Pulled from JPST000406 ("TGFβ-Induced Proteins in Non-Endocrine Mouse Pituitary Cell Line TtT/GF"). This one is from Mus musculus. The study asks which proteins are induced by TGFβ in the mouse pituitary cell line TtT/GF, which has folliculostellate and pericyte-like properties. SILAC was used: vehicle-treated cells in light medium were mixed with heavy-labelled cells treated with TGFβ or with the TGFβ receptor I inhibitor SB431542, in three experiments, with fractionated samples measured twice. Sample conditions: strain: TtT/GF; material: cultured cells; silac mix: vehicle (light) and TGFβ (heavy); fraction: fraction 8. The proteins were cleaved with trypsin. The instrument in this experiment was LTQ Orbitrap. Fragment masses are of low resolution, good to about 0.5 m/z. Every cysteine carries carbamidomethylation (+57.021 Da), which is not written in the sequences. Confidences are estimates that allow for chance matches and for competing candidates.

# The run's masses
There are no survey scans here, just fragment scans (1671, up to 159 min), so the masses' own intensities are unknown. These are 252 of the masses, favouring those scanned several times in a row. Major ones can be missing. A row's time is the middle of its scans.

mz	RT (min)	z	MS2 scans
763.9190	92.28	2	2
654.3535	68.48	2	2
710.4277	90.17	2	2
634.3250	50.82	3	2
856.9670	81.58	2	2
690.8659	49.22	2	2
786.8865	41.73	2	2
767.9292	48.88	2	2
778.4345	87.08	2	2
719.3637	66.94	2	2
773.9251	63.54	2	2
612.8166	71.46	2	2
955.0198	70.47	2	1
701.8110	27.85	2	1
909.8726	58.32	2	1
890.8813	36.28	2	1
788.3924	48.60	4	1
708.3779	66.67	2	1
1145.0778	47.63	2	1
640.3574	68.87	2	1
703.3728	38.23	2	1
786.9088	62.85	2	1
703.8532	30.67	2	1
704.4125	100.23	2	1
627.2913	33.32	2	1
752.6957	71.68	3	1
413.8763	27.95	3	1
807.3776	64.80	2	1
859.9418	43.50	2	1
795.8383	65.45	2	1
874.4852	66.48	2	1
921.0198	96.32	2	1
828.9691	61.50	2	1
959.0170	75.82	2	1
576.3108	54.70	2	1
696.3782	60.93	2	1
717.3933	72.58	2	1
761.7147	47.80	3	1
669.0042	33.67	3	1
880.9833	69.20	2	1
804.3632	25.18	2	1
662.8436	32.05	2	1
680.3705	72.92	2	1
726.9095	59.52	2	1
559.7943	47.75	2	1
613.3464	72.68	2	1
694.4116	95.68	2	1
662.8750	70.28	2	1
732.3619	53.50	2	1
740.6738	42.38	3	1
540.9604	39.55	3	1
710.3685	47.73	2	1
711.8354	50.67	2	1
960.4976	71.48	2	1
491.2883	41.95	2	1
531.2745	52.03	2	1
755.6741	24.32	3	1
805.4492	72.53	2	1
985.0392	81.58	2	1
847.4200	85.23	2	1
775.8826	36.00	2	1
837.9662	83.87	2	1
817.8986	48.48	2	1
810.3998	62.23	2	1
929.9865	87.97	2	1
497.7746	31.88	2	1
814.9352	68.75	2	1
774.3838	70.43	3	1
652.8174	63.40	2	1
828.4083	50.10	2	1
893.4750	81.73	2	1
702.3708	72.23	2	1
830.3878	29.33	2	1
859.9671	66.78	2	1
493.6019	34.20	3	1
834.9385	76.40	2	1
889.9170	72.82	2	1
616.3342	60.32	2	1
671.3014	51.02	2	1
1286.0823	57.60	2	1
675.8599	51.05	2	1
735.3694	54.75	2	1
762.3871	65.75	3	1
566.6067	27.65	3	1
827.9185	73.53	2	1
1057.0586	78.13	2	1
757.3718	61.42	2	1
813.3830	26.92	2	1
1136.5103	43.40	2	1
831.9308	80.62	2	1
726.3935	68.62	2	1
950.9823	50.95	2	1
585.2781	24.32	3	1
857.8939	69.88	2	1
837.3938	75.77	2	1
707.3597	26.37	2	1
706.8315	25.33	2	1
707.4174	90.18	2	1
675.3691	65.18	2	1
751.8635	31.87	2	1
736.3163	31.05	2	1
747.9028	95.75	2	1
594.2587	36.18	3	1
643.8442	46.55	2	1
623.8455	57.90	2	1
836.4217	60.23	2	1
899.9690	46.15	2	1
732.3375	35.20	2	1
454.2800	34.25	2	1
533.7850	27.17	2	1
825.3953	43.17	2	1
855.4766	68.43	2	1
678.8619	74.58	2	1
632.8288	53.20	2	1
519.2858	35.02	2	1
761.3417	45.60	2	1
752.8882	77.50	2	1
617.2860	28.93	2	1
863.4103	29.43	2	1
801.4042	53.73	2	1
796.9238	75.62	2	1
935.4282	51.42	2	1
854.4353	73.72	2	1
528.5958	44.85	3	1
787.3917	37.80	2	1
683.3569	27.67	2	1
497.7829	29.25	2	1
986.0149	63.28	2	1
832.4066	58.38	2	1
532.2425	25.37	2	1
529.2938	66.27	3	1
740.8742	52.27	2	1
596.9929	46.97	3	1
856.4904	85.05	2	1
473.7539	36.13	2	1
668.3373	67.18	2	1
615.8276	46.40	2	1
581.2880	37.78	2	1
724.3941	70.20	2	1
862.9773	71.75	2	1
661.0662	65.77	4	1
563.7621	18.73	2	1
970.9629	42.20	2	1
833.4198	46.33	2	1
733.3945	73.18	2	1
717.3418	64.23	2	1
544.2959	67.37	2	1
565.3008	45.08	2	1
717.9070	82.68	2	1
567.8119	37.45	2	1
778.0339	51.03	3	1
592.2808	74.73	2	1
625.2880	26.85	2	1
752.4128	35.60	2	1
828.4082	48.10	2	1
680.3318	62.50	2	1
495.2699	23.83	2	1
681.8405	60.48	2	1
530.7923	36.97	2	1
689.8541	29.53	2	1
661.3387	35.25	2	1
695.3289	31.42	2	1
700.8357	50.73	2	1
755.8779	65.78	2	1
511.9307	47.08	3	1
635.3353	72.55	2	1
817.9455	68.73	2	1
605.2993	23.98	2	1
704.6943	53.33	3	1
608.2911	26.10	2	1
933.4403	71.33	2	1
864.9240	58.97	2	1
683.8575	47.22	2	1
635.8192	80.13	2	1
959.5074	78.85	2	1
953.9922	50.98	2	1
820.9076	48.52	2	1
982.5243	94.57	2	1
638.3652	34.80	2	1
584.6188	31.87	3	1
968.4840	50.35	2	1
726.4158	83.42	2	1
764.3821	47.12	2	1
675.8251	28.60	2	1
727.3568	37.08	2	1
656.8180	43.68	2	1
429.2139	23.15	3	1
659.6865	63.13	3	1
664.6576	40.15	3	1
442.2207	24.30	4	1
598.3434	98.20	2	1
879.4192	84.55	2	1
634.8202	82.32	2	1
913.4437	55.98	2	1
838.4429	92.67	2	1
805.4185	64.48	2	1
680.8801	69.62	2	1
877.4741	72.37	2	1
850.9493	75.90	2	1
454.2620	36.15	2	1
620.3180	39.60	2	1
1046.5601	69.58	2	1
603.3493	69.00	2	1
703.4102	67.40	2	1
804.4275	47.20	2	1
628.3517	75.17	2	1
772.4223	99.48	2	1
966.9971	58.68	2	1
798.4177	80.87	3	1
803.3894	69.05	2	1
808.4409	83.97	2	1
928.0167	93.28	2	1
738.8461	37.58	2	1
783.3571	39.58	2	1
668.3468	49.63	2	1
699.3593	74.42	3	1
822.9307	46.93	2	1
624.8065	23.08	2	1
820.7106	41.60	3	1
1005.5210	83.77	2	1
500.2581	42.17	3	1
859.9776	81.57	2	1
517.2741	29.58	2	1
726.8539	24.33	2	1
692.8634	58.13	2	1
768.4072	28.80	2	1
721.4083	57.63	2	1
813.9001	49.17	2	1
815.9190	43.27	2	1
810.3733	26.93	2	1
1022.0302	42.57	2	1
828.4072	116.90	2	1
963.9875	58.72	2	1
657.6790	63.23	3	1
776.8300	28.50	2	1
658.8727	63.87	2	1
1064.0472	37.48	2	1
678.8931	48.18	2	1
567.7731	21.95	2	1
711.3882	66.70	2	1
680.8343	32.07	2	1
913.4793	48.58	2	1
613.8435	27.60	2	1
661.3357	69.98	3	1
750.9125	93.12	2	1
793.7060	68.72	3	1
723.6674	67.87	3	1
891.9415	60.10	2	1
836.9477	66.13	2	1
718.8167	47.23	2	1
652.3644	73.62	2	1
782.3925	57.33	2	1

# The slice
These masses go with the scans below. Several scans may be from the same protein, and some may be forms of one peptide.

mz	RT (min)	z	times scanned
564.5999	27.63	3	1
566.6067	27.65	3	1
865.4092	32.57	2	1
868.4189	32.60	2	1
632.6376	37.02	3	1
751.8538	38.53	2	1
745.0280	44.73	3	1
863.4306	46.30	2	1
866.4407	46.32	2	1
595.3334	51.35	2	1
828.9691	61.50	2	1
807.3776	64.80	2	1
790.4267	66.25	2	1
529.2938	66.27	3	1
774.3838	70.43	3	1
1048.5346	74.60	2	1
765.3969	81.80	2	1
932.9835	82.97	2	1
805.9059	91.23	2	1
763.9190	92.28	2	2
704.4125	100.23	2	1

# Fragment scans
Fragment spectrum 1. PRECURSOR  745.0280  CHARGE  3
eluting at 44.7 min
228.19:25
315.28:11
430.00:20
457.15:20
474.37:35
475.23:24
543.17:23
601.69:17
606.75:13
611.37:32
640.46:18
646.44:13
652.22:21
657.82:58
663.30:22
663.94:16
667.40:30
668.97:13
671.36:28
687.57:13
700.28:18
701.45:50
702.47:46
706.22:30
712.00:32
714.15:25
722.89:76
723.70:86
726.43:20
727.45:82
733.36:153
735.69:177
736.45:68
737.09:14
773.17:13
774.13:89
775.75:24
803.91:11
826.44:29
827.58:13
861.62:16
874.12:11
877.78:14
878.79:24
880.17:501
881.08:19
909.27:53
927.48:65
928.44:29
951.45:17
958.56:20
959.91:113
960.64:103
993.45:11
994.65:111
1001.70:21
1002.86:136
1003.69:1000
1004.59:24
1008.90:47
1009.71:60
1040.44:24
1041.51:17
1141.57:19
Ions assigned:
474.37,y4
733.36,y7 +SGD
960.64,y9 +VQ
774.13,y15 2+
880.17,y17 2+ +PD
959.91,y18 2+ +C
1003.69,y19 2+ +S
228.19,b2 +VQ
994.65,y19-H2O 2+
Candidates: {"VQSCPDPAVYGVVQSGDHVGR(+6)": "99%"}
From: (E3-independent) E2 ubiquitin-conjugating enzyme UBE2O (Ube2o, Q6ZPJ3)

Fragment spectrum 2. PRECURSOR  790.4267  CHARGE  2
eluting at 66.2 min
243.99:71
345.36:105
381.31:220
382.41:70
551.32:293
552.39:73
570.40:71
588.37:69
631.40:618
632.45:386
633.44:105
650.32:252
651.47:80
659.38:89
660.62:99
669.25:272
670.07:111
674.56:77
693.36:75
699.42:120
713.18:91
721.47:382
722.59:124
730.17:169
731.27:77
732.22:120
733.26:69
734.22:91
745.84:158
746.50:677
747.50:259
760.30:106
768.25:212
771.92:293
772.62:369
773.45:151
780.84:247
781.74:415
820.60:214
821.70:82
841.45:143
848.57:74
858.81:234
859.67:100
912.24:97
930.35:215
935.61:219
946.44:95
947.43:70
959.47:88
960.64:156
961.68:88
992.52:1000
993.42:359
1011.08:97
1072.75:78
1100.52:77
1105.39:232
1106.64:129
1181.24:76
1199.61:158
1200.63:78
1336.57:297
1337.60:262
Ions assigned:
243.99,y2 +PK
381.31,y3 +H
551.32,y5 +AV
650.32,y6 +V
721.47,y7 +A
820.60,y8 +V
935.61,y9 +D
992.52,y10 +G
1105.39,y11 +L
588.37,b5
760.30,b7 +GD
930.35,b9 +VA
1100.52,b11 +VA
1199.61,b12 +V
1336.57,b13 +H
570.40,b5-H2O
841.45,b8-H2O
669.25,y13 2+ or b13 2+
781.74,precursor-H2O 2+
382.41,y3 isotope
552.39,y5 isotope
651.47,y6 isotope
722.59,y7 isotope
821.70,y8 isotope
993.42,y10 isotope
1200.63,b12 isotope
Candidates: {"IETMLGDVAVAVHPK": "99%"}
From: Valine--tRNA ligase (Vars1, Q9Z1Q9)

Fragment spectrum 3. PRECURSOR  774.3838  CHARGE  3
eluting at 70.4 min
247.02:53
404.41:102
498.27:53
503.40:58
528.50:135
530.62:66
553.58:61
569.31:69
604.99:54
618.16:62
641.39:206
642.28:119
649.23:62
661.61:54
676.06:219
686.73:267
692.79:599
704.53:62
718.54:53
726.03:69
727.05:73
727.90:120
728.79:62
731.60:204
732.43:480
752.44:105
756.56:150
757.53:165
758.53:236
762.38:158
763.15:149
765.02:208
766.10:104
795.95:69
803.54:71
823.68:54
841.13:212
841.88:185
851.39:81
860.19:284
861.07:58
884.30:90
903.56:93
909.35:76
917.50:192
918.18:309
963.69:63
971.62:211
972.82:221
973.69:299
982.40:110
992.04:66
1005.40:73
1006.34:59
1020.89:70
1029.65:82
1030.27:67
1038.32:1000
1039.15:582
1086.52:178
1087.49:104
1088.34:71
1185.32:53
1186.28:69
Ions assigned:
528.50,y4
641.39,y5 +I
971.62,y8 +SNE
1086.52,y9 +D
795.95,y13 2+
860.19,y15 2+ +GA
917.50,y16 2+ +D
1038.32,y18 2+ +LQ
692.79,y18 3+
731.60,b7
503.40,b9 2+ +HH
676.06,b12 2+ +MVD
841.13,b15 2+ +SNE
752.44,y6-H2O
718.54,y12-H2O 2+
1087.49,y9 isotope
Candidates: {"FVLQDGAHHMVDSNEISFIR(+6)": "99%"}
From: Elongation factor G, mitochondrial (Gfm1, Q8K0D5)

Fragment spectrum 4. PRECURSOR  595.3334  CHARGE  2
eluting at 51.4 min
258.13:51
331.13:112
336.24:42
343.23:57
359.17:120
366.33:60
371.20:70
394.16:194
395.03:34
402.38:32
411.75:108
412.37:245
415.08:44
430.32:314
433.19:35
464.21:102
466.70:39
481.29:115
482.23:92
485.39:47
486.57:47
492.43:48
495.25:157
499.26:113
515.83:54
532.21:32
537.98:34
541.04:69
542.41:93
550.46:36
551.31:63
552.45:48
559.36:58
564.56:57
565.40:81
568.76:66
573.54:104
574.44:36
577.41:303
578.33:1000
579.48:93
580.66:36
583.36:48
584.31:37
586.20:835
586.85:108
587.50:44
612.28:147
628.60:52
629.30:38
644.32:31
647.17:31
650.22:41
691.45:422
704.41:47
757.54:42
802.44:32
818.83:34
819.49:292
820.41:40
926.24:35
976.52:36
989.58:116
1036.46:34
Ions assigned:
366.33,y3 +GQR(+6)
481.29,y4 +D
578.33,y5 +P
691.45,y6 +L
819.49,y7 +Q
989.58,y9 +GL
495.25,y9 2+
258.13,b3 +SLG
371.20,b4 +L
499.26,b5 +Q
612.28,b6 +L
464.21,y4-NH3
802.44,y7-NH3
343.23,a4
586.20,precursor-H2O 2+
579.48,y5 isotope
820.41,y7 isotope
Candidates: {"SLGLQLPDGQR(+6)": "99%"}
From: Phosphoribosylformylglycinamidine synthase (Pfas, Q5SUR0)

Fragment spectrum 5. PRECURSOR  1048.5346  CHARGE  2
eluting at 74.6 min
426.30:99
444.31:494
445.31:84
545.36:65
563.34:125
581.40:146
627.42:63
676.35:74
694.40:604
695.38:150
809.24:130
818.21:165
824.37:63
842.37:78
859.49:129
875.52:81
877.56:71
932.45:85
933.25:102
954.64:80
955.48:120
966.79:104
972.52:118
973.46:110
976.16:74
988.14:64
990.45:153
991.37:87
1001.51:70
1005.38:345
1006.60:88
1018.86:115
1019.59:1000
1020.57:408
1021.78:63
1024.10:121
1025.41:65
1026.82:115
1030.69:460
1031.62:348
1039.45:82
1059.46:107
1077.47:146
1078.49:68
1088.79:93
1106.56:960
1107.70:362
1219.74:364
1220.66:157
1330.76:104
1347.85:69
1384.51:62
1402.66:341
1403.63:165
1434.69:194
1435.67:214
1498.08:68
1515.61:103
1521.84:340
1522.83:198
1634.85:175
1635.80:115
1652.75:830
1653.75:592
Ions assigned:
444.31,y4
581.40,y5 +H
694.40,y6 +L
1019.59,y9 +PLD
1106.56,y10 +S
1219.74,y11 +L
1347.85,y12 +Q
1434.69,y13 +S
1521.84,y14 +S
932.45,y17 2+ +NDL
877.56,b8
990.45,b9 +L
1077.47,b10 +S
1402.66,b13 +PLD
1515.61,b14 +L
1652.75,b15 +H
426.30,y4-H2O
563.34,y5-H2O
676.35,y6-H2O
1001.51,y9-H2O
1330.76,y12-NH3
859.49,b8-H2O
972.52,b9-H2O
1059.46,b10-H2O
1384.51,b13-H2O
875.52,y16 2+ or b16 2+
1634.85,y15 or b15-H2O
1039.45,precursor-H2O 2+
445.31,y4 isotope
695.38,y6 isotope
991.37,b9 isotope
1020.57,y9 isotope
1078.49,b10 isotope
1107.70,y10 isotope
1220.66,y11 isotope
1403.63,b13 isotope
1435.67,y13 isotope
1522.83,y14 isotope
1653.75,b15 isotope
Candidates: {"TMNDLSSQLSPLDLHPSLK": "99%"}
From: Utrophin (Utrn, E9Q6R7)

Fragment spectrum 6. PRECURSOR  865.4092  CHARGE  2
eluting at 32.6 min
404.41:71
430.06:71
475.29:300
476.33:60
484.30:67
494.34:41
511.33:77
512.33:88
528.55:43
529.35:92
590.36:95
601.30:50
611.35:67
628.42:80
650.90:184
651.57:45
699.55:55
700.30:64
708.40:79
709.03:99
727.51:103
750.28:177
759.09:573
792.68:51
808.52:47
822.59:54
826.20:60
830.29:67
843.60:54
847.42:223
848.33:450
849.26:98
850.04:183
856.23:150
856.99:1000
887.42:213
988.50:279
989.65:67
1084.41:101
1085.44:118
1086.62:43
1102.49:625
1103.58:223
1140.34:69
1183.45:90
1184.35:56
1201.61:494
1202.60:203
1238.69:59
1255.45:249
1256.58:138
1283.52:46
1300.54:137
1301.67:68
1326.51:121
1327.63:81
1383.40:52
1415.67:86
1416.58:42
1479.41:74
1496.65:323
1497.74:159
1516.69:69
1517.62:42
Ions assigned:
404.41,y4
475.29,y5 +A
590.36,y6 +D
727.51,y7 +H
887.42,y8 +C
988.50,y9 +T
1102.49,y10 +N
1201.61,y11 +V
601.30,y11 2+
1300.54,y12 +V
650.90,y12 2+
1415.67,y13 +D
708.40,y13 2+
1516.69,y14 +T
759.09,y14 2+
808.52,y15 2+ +V
430.06,b4
529.35,b5 +V
628.42,b6 +V
1255.45,b11
1326.51,b12 +A
1496.65,b14 +GI
1084.41,y10-H2O
1085.44,y10-NH3
1283.52,y12-NH3
511.33,b5-H2O
512.33,b5-NH3
611.35,b6-NH3
856.23,precursor-H2O 2+
476.33,y5 isotope
989.65,y9 isotope
1086.62,y10-NH3 isotope
1103.58,y10 isotope
1202.60,y11 isotope
1256.58,b11 isotope
1301.67,y12 isotope
1327.63,b12 isotope
1416.58,y13 isotope
1497.74,b14 isotope
1517.62,y14 isotope
Candidates: {"NVTDVVNTCHDAGISK": "99%"}
From: RNA-splicing ligase RtcB homolog (Rtcb, Q99LF4)

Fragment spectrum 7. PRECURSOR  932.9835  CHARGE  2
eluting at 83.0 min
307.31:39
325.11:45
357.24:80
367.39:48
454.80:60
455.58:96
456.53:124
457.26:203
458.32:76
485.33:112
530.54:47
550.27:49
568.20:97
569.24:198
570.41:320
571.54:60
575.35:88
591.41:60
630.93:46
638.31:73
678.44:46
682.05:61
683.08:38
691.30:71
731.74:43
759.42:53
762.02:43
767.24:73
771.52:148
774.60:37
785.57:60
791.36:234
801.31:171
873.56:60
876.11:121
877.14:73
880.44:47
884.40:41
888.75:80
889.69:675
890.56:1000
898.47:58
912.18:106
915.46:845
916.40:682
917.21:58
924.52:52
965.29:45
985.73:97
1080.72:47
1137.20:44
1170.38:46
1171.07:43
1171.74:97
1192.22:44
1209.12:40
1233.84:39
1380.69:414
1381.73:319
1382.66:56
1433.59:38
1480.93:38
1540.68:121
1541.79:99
Ions assigned:
570.41,y4
785.57,y6 +QS
884.40,y7 +V
985.73,y8 +T
1380.69,y12
1540.68,y13 +C
876.11,y15 2+ +PL
325.11,b3 +NPL
485.33,b4 +C
880.44,b8
1080.72,b10 +TV
307.31,b3-H2O
678.44,b6-NH3
457.26,a4
571.54,y4 isotope
1381.73,y12 isotope
1541.79,y13 isotope
Candidates: {"NPLCPLGQTVQSELFR(+6)": "99%"}
From: Trafficking protein particle complex subunit 1 (Trappc1, Q5NCF2)

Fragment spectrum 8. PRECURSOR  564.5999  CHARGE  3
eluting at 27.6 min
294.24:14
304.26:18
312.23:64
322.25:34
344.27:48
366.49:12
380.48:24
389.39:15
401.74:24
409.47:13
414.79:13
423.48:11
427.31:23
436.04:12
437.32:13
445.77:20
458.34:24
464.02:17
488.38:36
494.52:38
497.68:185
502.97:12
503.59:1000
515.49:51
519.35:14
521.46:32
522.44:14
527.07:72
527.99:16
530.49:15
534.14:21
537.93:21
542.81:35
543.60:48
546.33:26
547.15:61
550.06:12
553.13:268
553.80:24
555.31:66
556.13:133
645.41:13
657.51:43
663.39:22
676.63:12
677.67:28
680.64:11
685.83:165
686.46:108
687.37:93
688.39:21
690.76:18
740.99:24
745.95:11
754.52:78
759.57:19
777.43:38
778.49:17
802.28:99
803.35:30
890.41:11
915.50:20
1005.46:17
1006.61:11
Ions assigned:
312.23,y2 +HR
427.31,y3 +D
687.37,y5 +ME
802.28,y6 +D
401.74,y6 2+
458.34,y7 2+ +L
515.49,y8 2+ +N
657.51,y11 2+ +GQV
685.83,y12 2+ +G
754.52,y13 2+ +H
322.25,b3 +LAH
663.39,b7
777.43,b8 +N
546.33,b6-H2O
497.68,y13-NH3 3+ or y13-H2O 3+
503.59,b10 2+ or y13 3+
556.13,y4 or y9-H2O 2+
688.39,y5 isotope
778.49,b8 isotope
803.35,y6 isotope
Candidates: {"LAHGGQVNLDMEDHR": "99%"}
From: NSFL1 cofactor p47 (Nsfl1c, Q9CZ44)

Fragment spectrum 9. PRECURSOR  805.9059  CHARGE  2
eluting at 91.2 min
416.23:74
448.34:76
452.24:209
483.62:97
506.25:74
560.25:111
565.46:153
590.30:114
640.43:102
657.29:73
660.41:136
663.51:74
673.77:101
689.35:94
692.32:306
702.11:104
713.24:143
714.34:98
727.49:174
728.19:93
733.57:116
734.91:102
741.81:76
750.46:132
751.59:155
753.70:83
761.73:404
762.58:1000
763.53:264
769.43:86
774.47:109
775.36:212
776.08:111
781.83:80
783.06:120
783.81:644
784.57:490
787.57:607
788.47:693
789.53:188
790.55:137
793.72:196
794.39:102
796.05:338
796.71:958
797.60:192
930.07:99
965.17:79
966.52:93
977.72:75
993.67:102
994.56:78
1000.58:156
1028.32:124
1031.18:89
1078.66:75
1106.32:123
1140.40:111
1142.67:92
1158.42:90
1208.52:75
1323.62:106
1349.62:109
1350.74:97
Ions assigned: none made
Candidates: no reliable match

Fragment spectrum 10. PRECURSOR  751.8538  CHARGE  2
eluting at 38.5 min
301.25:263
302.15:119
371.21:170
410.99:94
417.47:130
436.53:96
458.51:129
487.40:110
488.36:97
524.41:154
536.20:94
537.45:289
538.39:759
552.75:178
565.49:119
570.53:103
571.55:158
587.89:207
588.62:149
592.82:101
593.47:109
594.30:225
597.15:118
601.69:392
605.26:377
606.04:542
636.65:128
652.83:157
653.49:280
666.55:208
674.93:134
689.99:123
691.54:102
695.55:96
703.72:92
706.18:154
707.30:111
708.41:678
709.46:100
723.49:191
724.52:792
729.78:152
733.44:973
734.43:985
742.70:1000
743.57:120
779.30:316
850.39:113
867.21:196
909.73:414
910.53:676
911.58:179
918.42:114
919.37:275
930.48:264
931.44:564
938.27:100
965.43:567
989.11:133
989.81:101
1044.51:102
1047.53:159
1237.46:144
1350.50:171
Ions assigned:
538.39,y5
653.49,y6 +D
724.52,y7 +A
910.53,y8 +W
1047.53,y9 +H
524.41,y9 2+
606.04,y10 2+ +Y
779.30,b5
850.39,b6 +A
965.43,b7 +D
1237.46,b10 +GTN
1350.50,b11 +I
742.70,precursor-H2O 2+
911.58,y8 isotope
Candidates: {"YEYHWADGTNIK(+6)": "99%"}
From: MOB kinase activator 1A (Mob1a, Q921Y0) (or a close relative)

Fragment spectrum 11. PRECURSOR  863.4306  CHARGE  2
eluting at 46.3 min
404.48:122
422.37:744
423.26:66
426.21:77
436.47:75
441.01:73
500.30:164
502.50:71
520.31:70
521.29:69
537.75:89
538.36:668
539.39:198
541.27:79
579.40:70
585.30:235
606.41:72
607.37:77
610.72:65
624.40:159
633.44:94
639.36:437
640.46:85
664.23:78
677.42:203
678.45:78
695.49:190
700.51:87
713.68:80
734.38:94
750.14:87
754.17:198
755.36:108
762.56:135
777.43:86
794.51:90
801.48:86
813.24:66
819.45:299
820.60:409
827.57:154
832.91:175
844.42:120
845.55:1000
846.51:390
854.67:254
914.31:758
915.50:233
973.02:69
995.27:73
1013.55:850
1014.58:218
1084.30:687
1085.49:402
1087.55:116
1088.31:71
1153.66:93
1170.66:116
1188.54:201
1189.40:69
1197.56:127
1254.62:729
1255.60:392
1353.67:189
Ions assigned:
441.01,y3 +HER
538.36,y4 +P
639.36,y5 +T
754.17,y6 +D
914.31,y7 +C
1013.55,y8 +V
1084.30,y9 +A
1197.56,y10 +L
1254.62,y11 +G
1353.67,y12 +V
677.42,y12 2+
762.56,y14 2+ +GL
813.24,y15 2+ +T
1087.55,b11
1188.54,b12 +T
520.31,y4-H2O
624.40,b7-H2O
695.49,b8-H2O
794.51,b9-H2O
1170.66,b12-H2O
854.67,precursor-H2O 2+
539.39,y4 isotope
640.46,y5 isotope
755.36,y6 isotope
915.50,y7 isotope
1014.58,y8 isotope
1085.49,y9 isotope
1189.40,b12 isotope
1255.60,y11 isotope
Candidates: {"TTGLVGLAVCDTPHER": "99%"}
From: NADH dehydrogenase [ubiquinone] 1 alpha subcomplex subunit 5 (Ndufa5, Q9CPP6)

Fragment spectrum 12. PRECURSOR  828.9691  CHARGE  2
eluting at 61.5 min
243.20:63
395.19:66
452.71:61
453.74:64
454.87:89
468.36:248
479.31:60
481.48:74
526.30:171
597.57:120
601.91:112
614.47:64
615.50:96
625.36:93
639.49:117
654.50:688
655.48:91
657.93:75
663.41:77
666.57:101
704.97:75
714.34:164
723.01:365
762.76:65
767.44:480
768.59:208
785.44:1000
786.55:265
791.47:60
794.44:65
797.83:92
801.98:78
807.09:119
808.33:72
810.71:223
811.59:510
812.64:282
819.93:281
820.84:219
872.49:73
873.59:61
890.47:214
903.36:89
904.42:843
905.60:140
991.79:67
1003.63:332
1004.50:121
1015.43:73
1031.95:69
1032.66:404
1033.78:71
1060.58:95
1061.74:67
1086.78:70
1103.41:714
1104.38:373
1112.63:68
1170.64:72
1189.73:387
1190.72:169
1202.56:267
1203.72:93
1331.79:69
Ions assigned:
468.36,y4
654.50,y6 +GE
767.44,y7 +L
904.42,y8 +H
452.71,y8 2+
1032.66,y9 +Q
1103.41,y10 +A
1202.56,y11 +V
601.91,y11 2+
1331.79,y12 +E
666.57,y12 2+
723.01,y13 2+ +L
625.36,b6
890.47,b8 +QH
1003.63,b9 +L
1060.58,b10 +G
1189.73,b11 +E
1015.43,y9-NH3
872.49,b8-H2O
526.30,a5
597.57,y5 or a6
819.93,precursor-H2O 2+
655.48,y6 isotope
768.59,y7 isotope
905.60,y8 isotope
1004.50,b9 isotope
1033.78,y9 isotope
1061.74,b10 isotope
1104.38,y10 isotope
1190.72,b11 isotope
1203.72,y11 isotope
Candidates: {"LVLEVAQHLGESTVR(+6)": "99%"}
From: ATP synthase F(1) complex catalytic subunit beta, mitochondrial (Atp5f1b, P56480)

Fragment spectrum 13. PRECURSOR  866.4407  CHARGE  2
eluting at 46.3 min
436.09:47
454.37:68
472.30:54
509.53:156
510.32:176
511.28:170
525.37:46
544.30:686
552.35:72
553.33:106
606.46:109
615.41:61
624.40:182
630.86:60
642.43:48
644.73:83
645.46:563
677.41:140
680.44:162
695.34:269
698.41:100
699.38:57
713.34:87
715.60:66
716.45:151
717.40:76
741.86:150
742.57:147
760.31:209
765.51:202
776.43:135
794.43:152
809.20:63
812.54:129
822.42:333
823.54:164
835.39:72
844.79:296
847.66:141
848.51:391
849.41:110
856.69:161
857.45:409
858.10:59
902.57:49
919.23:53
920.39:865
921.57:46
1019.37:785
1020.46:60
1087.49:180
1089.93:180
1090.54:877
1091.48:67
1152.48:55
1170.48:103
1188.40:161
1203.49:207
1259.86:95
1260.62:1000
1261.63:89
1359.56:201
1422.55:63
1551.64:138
Compared with scan 11, this peptide measures about 6.02 Da heavier. Recurring here: that scan's b11 and b12. Moved by the same mass: that scan's y4 to 544.30, y5 to 645.46, y6 to 760.31, y7 to 920.39, y8 to 1019.37.
Ions assigned:
544.30,y4
645.46,y5 +T
760.31,y6 +D
920.39,y7 +C
1019.37,y8 +V
510.32,y8 2+
1090.54,y9 +A
1203.49,y10 +L
1260.62,y11 +G
630.86,y11 2+
1359.56,y12 +V
680.44,y12 2+
765.51,y14 2+ +GL
472.30,b5
642.43,b7 +GL
713.34,b8 +A
812.54,b9 +V
1087.49,b11 +CD
1188.40,b12 +T
1422.55,b14 +PH
1551.64,b15 +E
776.43,b15 2+
454.37,b5-H2O
624.40,b7-H2O
695.34,b8-H2O
794.43,b9-H2O
1170.48,b12-H2O
857.45,precursor-H2O 2+
921.57,y7 isotope
1020.46,y8 isotope
1091.48,y9 isotope
1261.63,y11 isotope
Candidates: {"TTGLVGLAVCDTPHER(+6)": "99%"}
From: NADH dehydrogenase [ubiquinone] 1 alpha subcomplex subunit 5 (Ndufa5, Q9CPP6)

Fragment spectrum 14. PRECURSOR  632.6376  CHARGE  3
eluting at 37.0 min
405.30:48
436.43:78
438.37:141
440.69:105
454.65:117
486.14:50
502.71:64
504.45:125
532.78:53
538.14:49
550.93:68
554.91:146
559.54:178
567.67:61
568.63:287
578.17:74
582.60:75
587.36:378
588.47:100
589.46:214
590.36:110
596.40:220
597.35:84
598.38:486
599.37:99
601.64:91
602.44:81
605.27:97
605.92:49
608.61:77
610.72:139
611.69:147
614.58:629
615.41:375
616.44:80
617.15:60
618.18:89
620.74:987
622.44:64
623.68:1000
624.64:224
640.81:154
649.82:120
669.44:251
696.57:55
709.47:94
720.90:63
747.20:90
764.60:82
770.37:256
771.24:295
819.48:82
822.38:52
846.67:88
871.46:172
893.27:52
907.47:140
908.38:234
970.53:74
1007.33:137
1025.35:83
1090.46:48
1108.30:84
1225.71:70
Ions assigned:
438.37,y4
598.38,y5 +C
669.44,y6 +A
770.37,y7 +T
871.46,y8 +T
436.43,y8 2+
970.53,y9 +V
440.69,y12 3+ +HVI
819.48,y15 2+ +GCT
614.58,b11 2+
649.82,b12 2+ +A
504.45,b9-H2O 2+
554.91,b10-H2O 2+
720.90,b13-H2O 2+
599.37,y5 isotope
Candidates: {"EEGCTHVIVTTACGSLR(+6)": "90%"}
From: S-methyl-5'-thioadenosine phosphorylase (Mtap, Q9CQ65)

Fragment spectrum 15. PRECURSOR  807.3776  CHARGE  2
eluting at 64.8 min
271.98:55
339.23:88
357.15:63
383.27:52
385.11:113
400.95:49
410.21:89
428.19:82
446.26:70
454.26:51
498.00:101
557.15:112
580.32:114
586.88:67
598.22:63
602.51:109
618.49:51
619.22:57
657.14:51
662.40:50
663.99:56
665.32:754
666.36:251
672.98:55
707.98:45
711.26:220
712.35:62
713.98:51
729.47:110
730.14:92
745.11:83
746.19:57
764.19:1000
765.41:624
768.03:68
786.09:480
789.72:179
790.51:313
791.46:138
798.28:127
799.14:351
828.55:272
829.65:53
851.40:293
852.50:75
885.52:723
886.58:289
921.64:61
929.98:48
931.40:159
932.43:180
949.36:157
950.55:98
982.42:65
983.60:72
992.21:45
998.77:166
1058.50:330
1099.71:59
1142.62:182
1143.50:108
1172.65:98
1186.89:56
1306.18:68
Ions assigned:
383.27,y3 +DSR(+6)
665.32,y6 +PGQ
851.40,y7 +W
982.42,y8 +M
1142.62,y9 +C
764.19,y13 2+
949.36,b8
454.26,b5-H2O
931.40,b8-H2O
798.28,precursor-H2O 2+
666.36,y6 isotope
852.50,y7 isotope
950.55,b8 isotope
1143.50,y9 isotope
Candidates: {"SLTAVCMWPGQDSR(+6)": "99%"}
From: Equilibrative nucleoside transporter 1 (Slc29a1, Q9JIM1)

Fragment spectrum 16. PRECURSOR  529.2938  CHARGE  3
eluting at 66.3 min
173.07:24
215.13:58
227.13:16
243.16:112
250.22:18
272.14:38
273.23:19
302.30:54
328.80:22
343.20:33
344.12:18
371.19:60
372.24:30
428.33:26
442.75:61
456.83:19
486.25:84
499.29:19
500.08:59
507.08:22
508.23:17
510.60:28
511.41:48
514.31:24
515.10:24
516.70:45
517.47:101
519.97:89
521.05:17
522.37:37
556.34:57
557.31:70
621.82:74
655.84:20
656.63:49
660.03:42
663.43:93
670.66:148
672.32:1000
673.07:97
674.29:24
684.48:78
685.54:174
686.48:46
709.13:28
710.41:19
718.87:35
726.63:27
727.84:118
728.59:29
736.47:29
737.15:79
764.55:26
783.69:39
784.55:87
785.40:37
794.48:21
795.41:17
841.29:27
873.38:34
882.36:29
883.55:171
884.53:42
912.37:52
Ions assigned:
486.25,y4
557.31,y5 +A
556.34,y11 2+
672.32,y13 2+ +TM
737.15,y14 2+ +E
243.16,b2 +IE
663.43,y13-H2O 2+
215.13,a2
Candidates: {"IETMLGDVAVAVHPK(+6)": "98%"}
From: Valine--tRNA ligase (Vars1, Q9Z1Q9)

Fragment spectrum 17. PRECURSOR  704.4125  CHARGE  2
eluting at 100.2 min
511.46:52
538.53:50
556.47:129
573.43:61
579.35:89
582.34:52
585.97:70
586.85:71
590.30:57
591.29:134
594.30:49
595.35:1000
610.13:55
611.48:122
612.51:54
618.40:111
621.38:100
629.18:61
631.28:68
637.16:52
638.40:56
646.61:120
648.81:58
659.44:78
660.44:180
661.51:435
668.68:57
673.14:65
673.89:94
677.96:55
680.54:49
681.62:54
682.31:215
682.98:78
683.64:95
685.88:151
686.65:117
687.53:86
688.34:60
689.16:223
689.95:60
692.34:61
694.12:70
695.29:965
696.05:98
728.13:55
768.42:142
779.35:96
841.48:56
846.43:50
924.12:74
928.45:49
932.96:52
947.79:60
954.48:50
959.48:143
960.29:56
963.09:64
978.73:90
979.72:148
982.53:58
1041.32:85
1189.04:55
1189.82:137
Ions assigned:
579.35,y5
680.54,y6 +T
779.35,y7 +V
979.72,y9 +SI
1189.82,y11 +PL
595.35,y11 2+
928.45,b9
611.48,b6-H2O
695.29,precursor-H2O 2+
612.51,b6-H2O isotope
Candidates: {"MSPLSIVTVLVDK(+6)": "99%"}
From: Acyl-coenzyme A thioesterase 9, mitochondrial (Acot9, Q9R0X4)

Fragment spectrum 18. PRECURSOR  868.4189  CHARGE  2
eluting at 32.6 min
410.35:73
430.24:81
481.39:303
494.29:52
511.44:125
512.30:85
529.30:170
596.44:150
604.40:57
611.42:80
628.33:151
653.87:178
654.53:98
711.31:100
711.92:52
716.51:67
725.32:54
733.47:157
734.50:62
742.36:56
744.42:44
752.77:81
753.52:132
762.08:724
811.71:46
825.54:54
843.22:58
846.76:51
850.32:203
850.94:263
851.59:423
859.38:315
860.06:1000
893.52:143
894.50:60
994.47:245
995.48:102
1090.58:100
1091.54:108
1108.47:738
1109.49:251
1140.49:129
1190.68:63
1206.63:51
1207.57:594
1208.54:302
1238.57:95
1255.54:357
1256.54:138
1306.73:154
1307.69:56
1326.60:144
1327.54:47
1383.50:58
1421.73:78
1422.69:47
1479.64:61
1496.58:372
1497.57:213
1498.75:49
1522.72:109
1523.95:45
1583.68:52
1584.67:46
Compared with scan 6, this peptide measures about 6.02 Da heavier. The peaks in common include that scan's b4, b5, b6, b11, b12 and b14. Moved by the same mass: that scan's y4 to 410.35, y5 to 481.39, y6 to 596.44, y7 to 733.47, y8 to 893.52.
Ions assigned:
410.35,y4
481.39,y5 +A
596.44,y6 +D
733.47,y7 +H
893.52,y8 +C
994.47,y9 +T
1108.47,y10 +N
1207.57,y11 +V
604.40,y11 2+
1306.73,y12 +V
653.87,y12 2+
1421.73,y13 +D
711.31,y13 2+
1522.72,y14 +T
762.08,y14 2+
811.71,y15 2+ +V
430.24,b4
529.30,b5 +V
628.33,b6 +V
742.36,b7 +N
1140.49,b10 +TCH
1255.54,b11 +D
1326.60,b12 +A
1383.50,b13 +G
1496.58,b14 +I
1583.68,b15 +S
716.51,y7-NH3
1090.58,y10-H2O
1091.54,y10-NH3
1190.68,y11-NH3
511.44,b5-H2O
611.42,b6-NH3
725.32,b7-NH3
825.54,b8-H2O
1238.57,b11-NH3
1479.64,b14-NH3
859.38,precursor-H2O 2+
734.50,y7 isotope
894.50,y8 isotope
995.48,y9 isotope
1109.49,y10 isotope
1208.54,y11 isotope
1256.54,b11 isotope
1307.69,y12 isotope
1327.54,b12 isotope
1422.69,y13 isotope
1497.57,b14 isotope
1584.67,b15 isotope
Candidates: {"NVTDVVNTCHDAGISK(+6)": "99%"}
From: RNA-splicing ligase RtcB homolog (Rtcb, Q99LF4)

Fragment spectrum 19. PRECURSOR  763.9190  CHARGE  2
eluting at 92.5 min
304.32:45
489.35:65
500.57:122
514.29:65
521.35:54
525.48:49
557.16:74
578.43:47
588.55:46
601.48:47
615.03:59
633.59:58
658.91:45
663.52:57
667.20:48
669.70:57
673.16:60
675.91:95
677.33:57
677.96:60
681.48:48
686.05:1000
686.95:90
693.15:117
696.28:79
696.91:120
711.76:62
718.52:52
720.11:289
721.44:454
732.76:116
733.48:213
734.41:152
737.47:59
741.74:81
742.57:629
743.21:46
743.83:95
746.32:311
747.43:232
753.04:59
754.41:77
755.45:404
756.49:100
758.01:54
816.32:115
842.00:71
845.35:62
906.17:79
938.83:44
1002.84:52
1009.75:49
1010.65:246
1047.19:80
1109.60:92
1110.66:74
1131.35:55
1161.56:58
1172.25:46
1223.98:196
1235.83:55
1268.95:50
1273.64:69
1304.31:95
Ions assigned:
521.35,y5
1010.65,y9
1109.60,y10 +V
1223.98,y11 +N
677.96,y12 2+ +M
304.32,b3 +TAM
746.32,b7
489.35,a5
1110.66,y10 isotope
Candidates: {"TAMNVNDLFLAIAK(+6)": "55%", "other": "45%"}
From: Ras-related protein Rab-5B (Rab5b, P61021), if the peptide is right

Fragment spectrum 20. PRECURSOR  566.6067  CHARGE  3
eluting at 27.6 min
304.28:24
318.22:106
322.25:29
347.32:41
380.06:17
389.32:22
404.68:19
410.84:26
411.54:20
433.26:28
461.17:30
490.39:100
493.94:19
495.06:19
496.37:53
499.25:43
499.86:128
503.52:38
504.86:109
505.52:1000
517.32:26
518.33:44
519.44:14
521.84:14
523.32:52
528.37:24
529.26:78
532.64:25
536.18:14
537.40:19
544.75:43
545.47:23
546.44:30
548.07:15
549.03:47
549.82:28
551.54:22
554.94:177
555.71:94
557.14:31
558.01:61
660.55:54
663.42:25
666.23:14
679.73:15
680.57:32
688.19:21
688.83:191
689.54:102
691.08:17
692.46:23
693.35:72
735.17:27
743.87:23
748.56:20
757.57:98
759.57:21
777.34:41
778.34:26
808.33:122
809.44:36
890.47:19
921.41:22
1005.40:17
Against scan 8, this peptide measures about 6.02 Da heavier. The peaks in common include scan 8's b3, b7 and b8. Shifted by that mass, divided by the ion's charge: that scan's y2 to 318.22, y3 to 433.26, y5 to 693.35, y6 to 808.33, y8 2+ to 518.33.
Ions assigned:
318.22,y2 +HR(+6)
433.26,y3 +D
693.35,y5 +ME
808.33,y6 +D
921.41,y7 +L
518.33,y8 2+ +N
660.55,y11 2+ +GQV
688.83,y12 2+ +G
757.57,y13 2+ +H
505.52,y13 3+
322.25,b3 +LAH
663.42,b7
777.34,b8 +N
389.32,b8 2+
890.47,b9 +L
304.28,b3-H2O
778.34,b8 isotope
809.44,y6 isotope
Candidates: {"LAHGGQVNLDMEDHR(+6)": "99%"}
From: NSFL1 cofactor p47 (Nsfl1c, Q9CZ44)

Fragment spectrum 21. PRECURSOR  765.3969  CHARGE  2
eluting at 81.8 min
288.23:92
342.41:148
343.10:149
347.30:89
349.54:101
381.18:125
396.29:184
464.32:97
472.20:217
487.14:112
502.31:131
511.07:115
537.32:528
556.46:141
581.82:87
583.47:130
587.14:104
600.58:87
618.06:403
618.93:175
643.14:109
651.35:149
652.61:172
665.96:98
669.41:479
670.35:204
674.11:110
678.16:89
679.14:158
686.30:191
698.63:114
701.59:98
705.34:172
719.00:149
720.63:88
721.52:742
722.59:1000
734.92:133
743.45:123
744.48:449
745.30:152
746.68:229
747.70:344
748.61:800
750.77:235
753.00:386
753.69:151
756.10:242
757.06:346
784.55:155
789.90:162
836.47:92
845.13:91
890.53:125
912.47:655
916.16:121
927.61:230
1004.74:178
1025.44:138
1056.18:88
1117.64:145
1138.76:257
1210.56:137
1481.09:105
Ions assigned:
669.41,y6
784.55,y7 +D
912.47,y9 +GA
1025.44,y10 +L
1138.76,y11 +L
537.32,y4-H2O
651.35,y6-H2O
1117.64,b11-H2O
670.35,y6 isotope
Candidates: {"MLFLLGADGGCITR(+6)": "80%", "other": "20%"}
From: NADH-ubiquinone oxidoreductase 75 kDa subunit, mitochondrial (Ndufs1, Q91VD9), if the peptide is right

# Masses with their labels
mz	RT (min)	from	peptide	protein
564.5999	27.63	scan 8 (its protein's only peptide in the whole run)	LAHGGQVNLDMEDHR	Nsfl1c (rests on one peptide)
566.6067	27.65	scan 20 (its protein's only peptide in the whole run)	LAHGGQVNLDMEDHR(+6)	Nsfl1c (rests on one peptide)
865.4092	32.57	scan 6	NVTDVVNTCHDAGISK	Rtcb
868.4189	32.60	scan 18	NVTDVVNTCHDAGISK(+6)	Rtcb
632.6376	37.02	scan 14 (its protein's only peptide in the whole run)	EEGCTHVIVTTACGSLR(+6)	Mtap (rests on one peptide)
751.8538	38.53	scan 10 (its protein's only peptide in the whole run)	YEYHWADGTNIK(+6)	Mob1a (or a close relative) (rests on one peptide)
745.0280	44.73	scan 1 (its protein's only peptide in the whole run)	VQSCPDPAVYGVVQSGDHVGR(+6)	Ube2o (rests on one peptide)
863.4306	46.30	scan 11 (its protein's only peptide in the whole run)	TTGLVGLAVCDTPHER	Ndufa5 (rests on one peptide)
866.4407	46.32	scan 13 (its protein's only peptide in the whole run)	TTGLVGLAVCDTPHER(+6)	Ndufa5 (rests on one peptide)
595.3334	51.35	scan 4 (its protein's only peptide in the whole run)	SLGLQLPDGQR(+6)	Pfas (rests on one peptide)
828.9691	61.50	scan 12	LVLEVAQHLGESTVR(+6)	Atp5f1b
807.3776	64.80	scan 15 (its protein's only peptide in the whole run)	SLTAVCMWPGQDSR(+6)	Slc29a1 (rests on one peptide)
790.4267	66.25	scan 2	IETMLGDVAVAVHPK	Vars1
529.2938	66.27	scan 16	IETMLGDVAVAVHPK(+6)	Vars1
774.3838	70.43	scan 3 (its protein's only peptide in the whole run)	FVLQDGAHHMVDSNEISFIR(+6)	Gfm1 (rests on one peptide)
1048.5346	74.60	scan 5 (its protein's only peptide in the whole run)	TMNDLSSQLSPLDLHPSLK	Utrn (rests on one peptide)
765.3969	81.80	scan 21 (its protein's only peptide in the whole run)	MLFLLGADGGCITR(+6) (uncertain)	Ndufs1, if the peptide is right (rests on one peptide)
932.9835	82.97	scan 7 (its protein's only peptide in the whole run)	NPLCPLGQTVQSELFR(+6)	Trappc1 (rests on one peptide)
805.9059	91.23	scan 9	no label	-
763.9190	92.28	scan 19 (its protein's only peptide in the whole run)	TAMNVNDLFLAIAK(+6) (uncertain)	Rab5b, if the peptide is right (rests on one peptide)
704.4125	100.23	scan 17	MSPLSIVTVLVDK(+6)	Acot9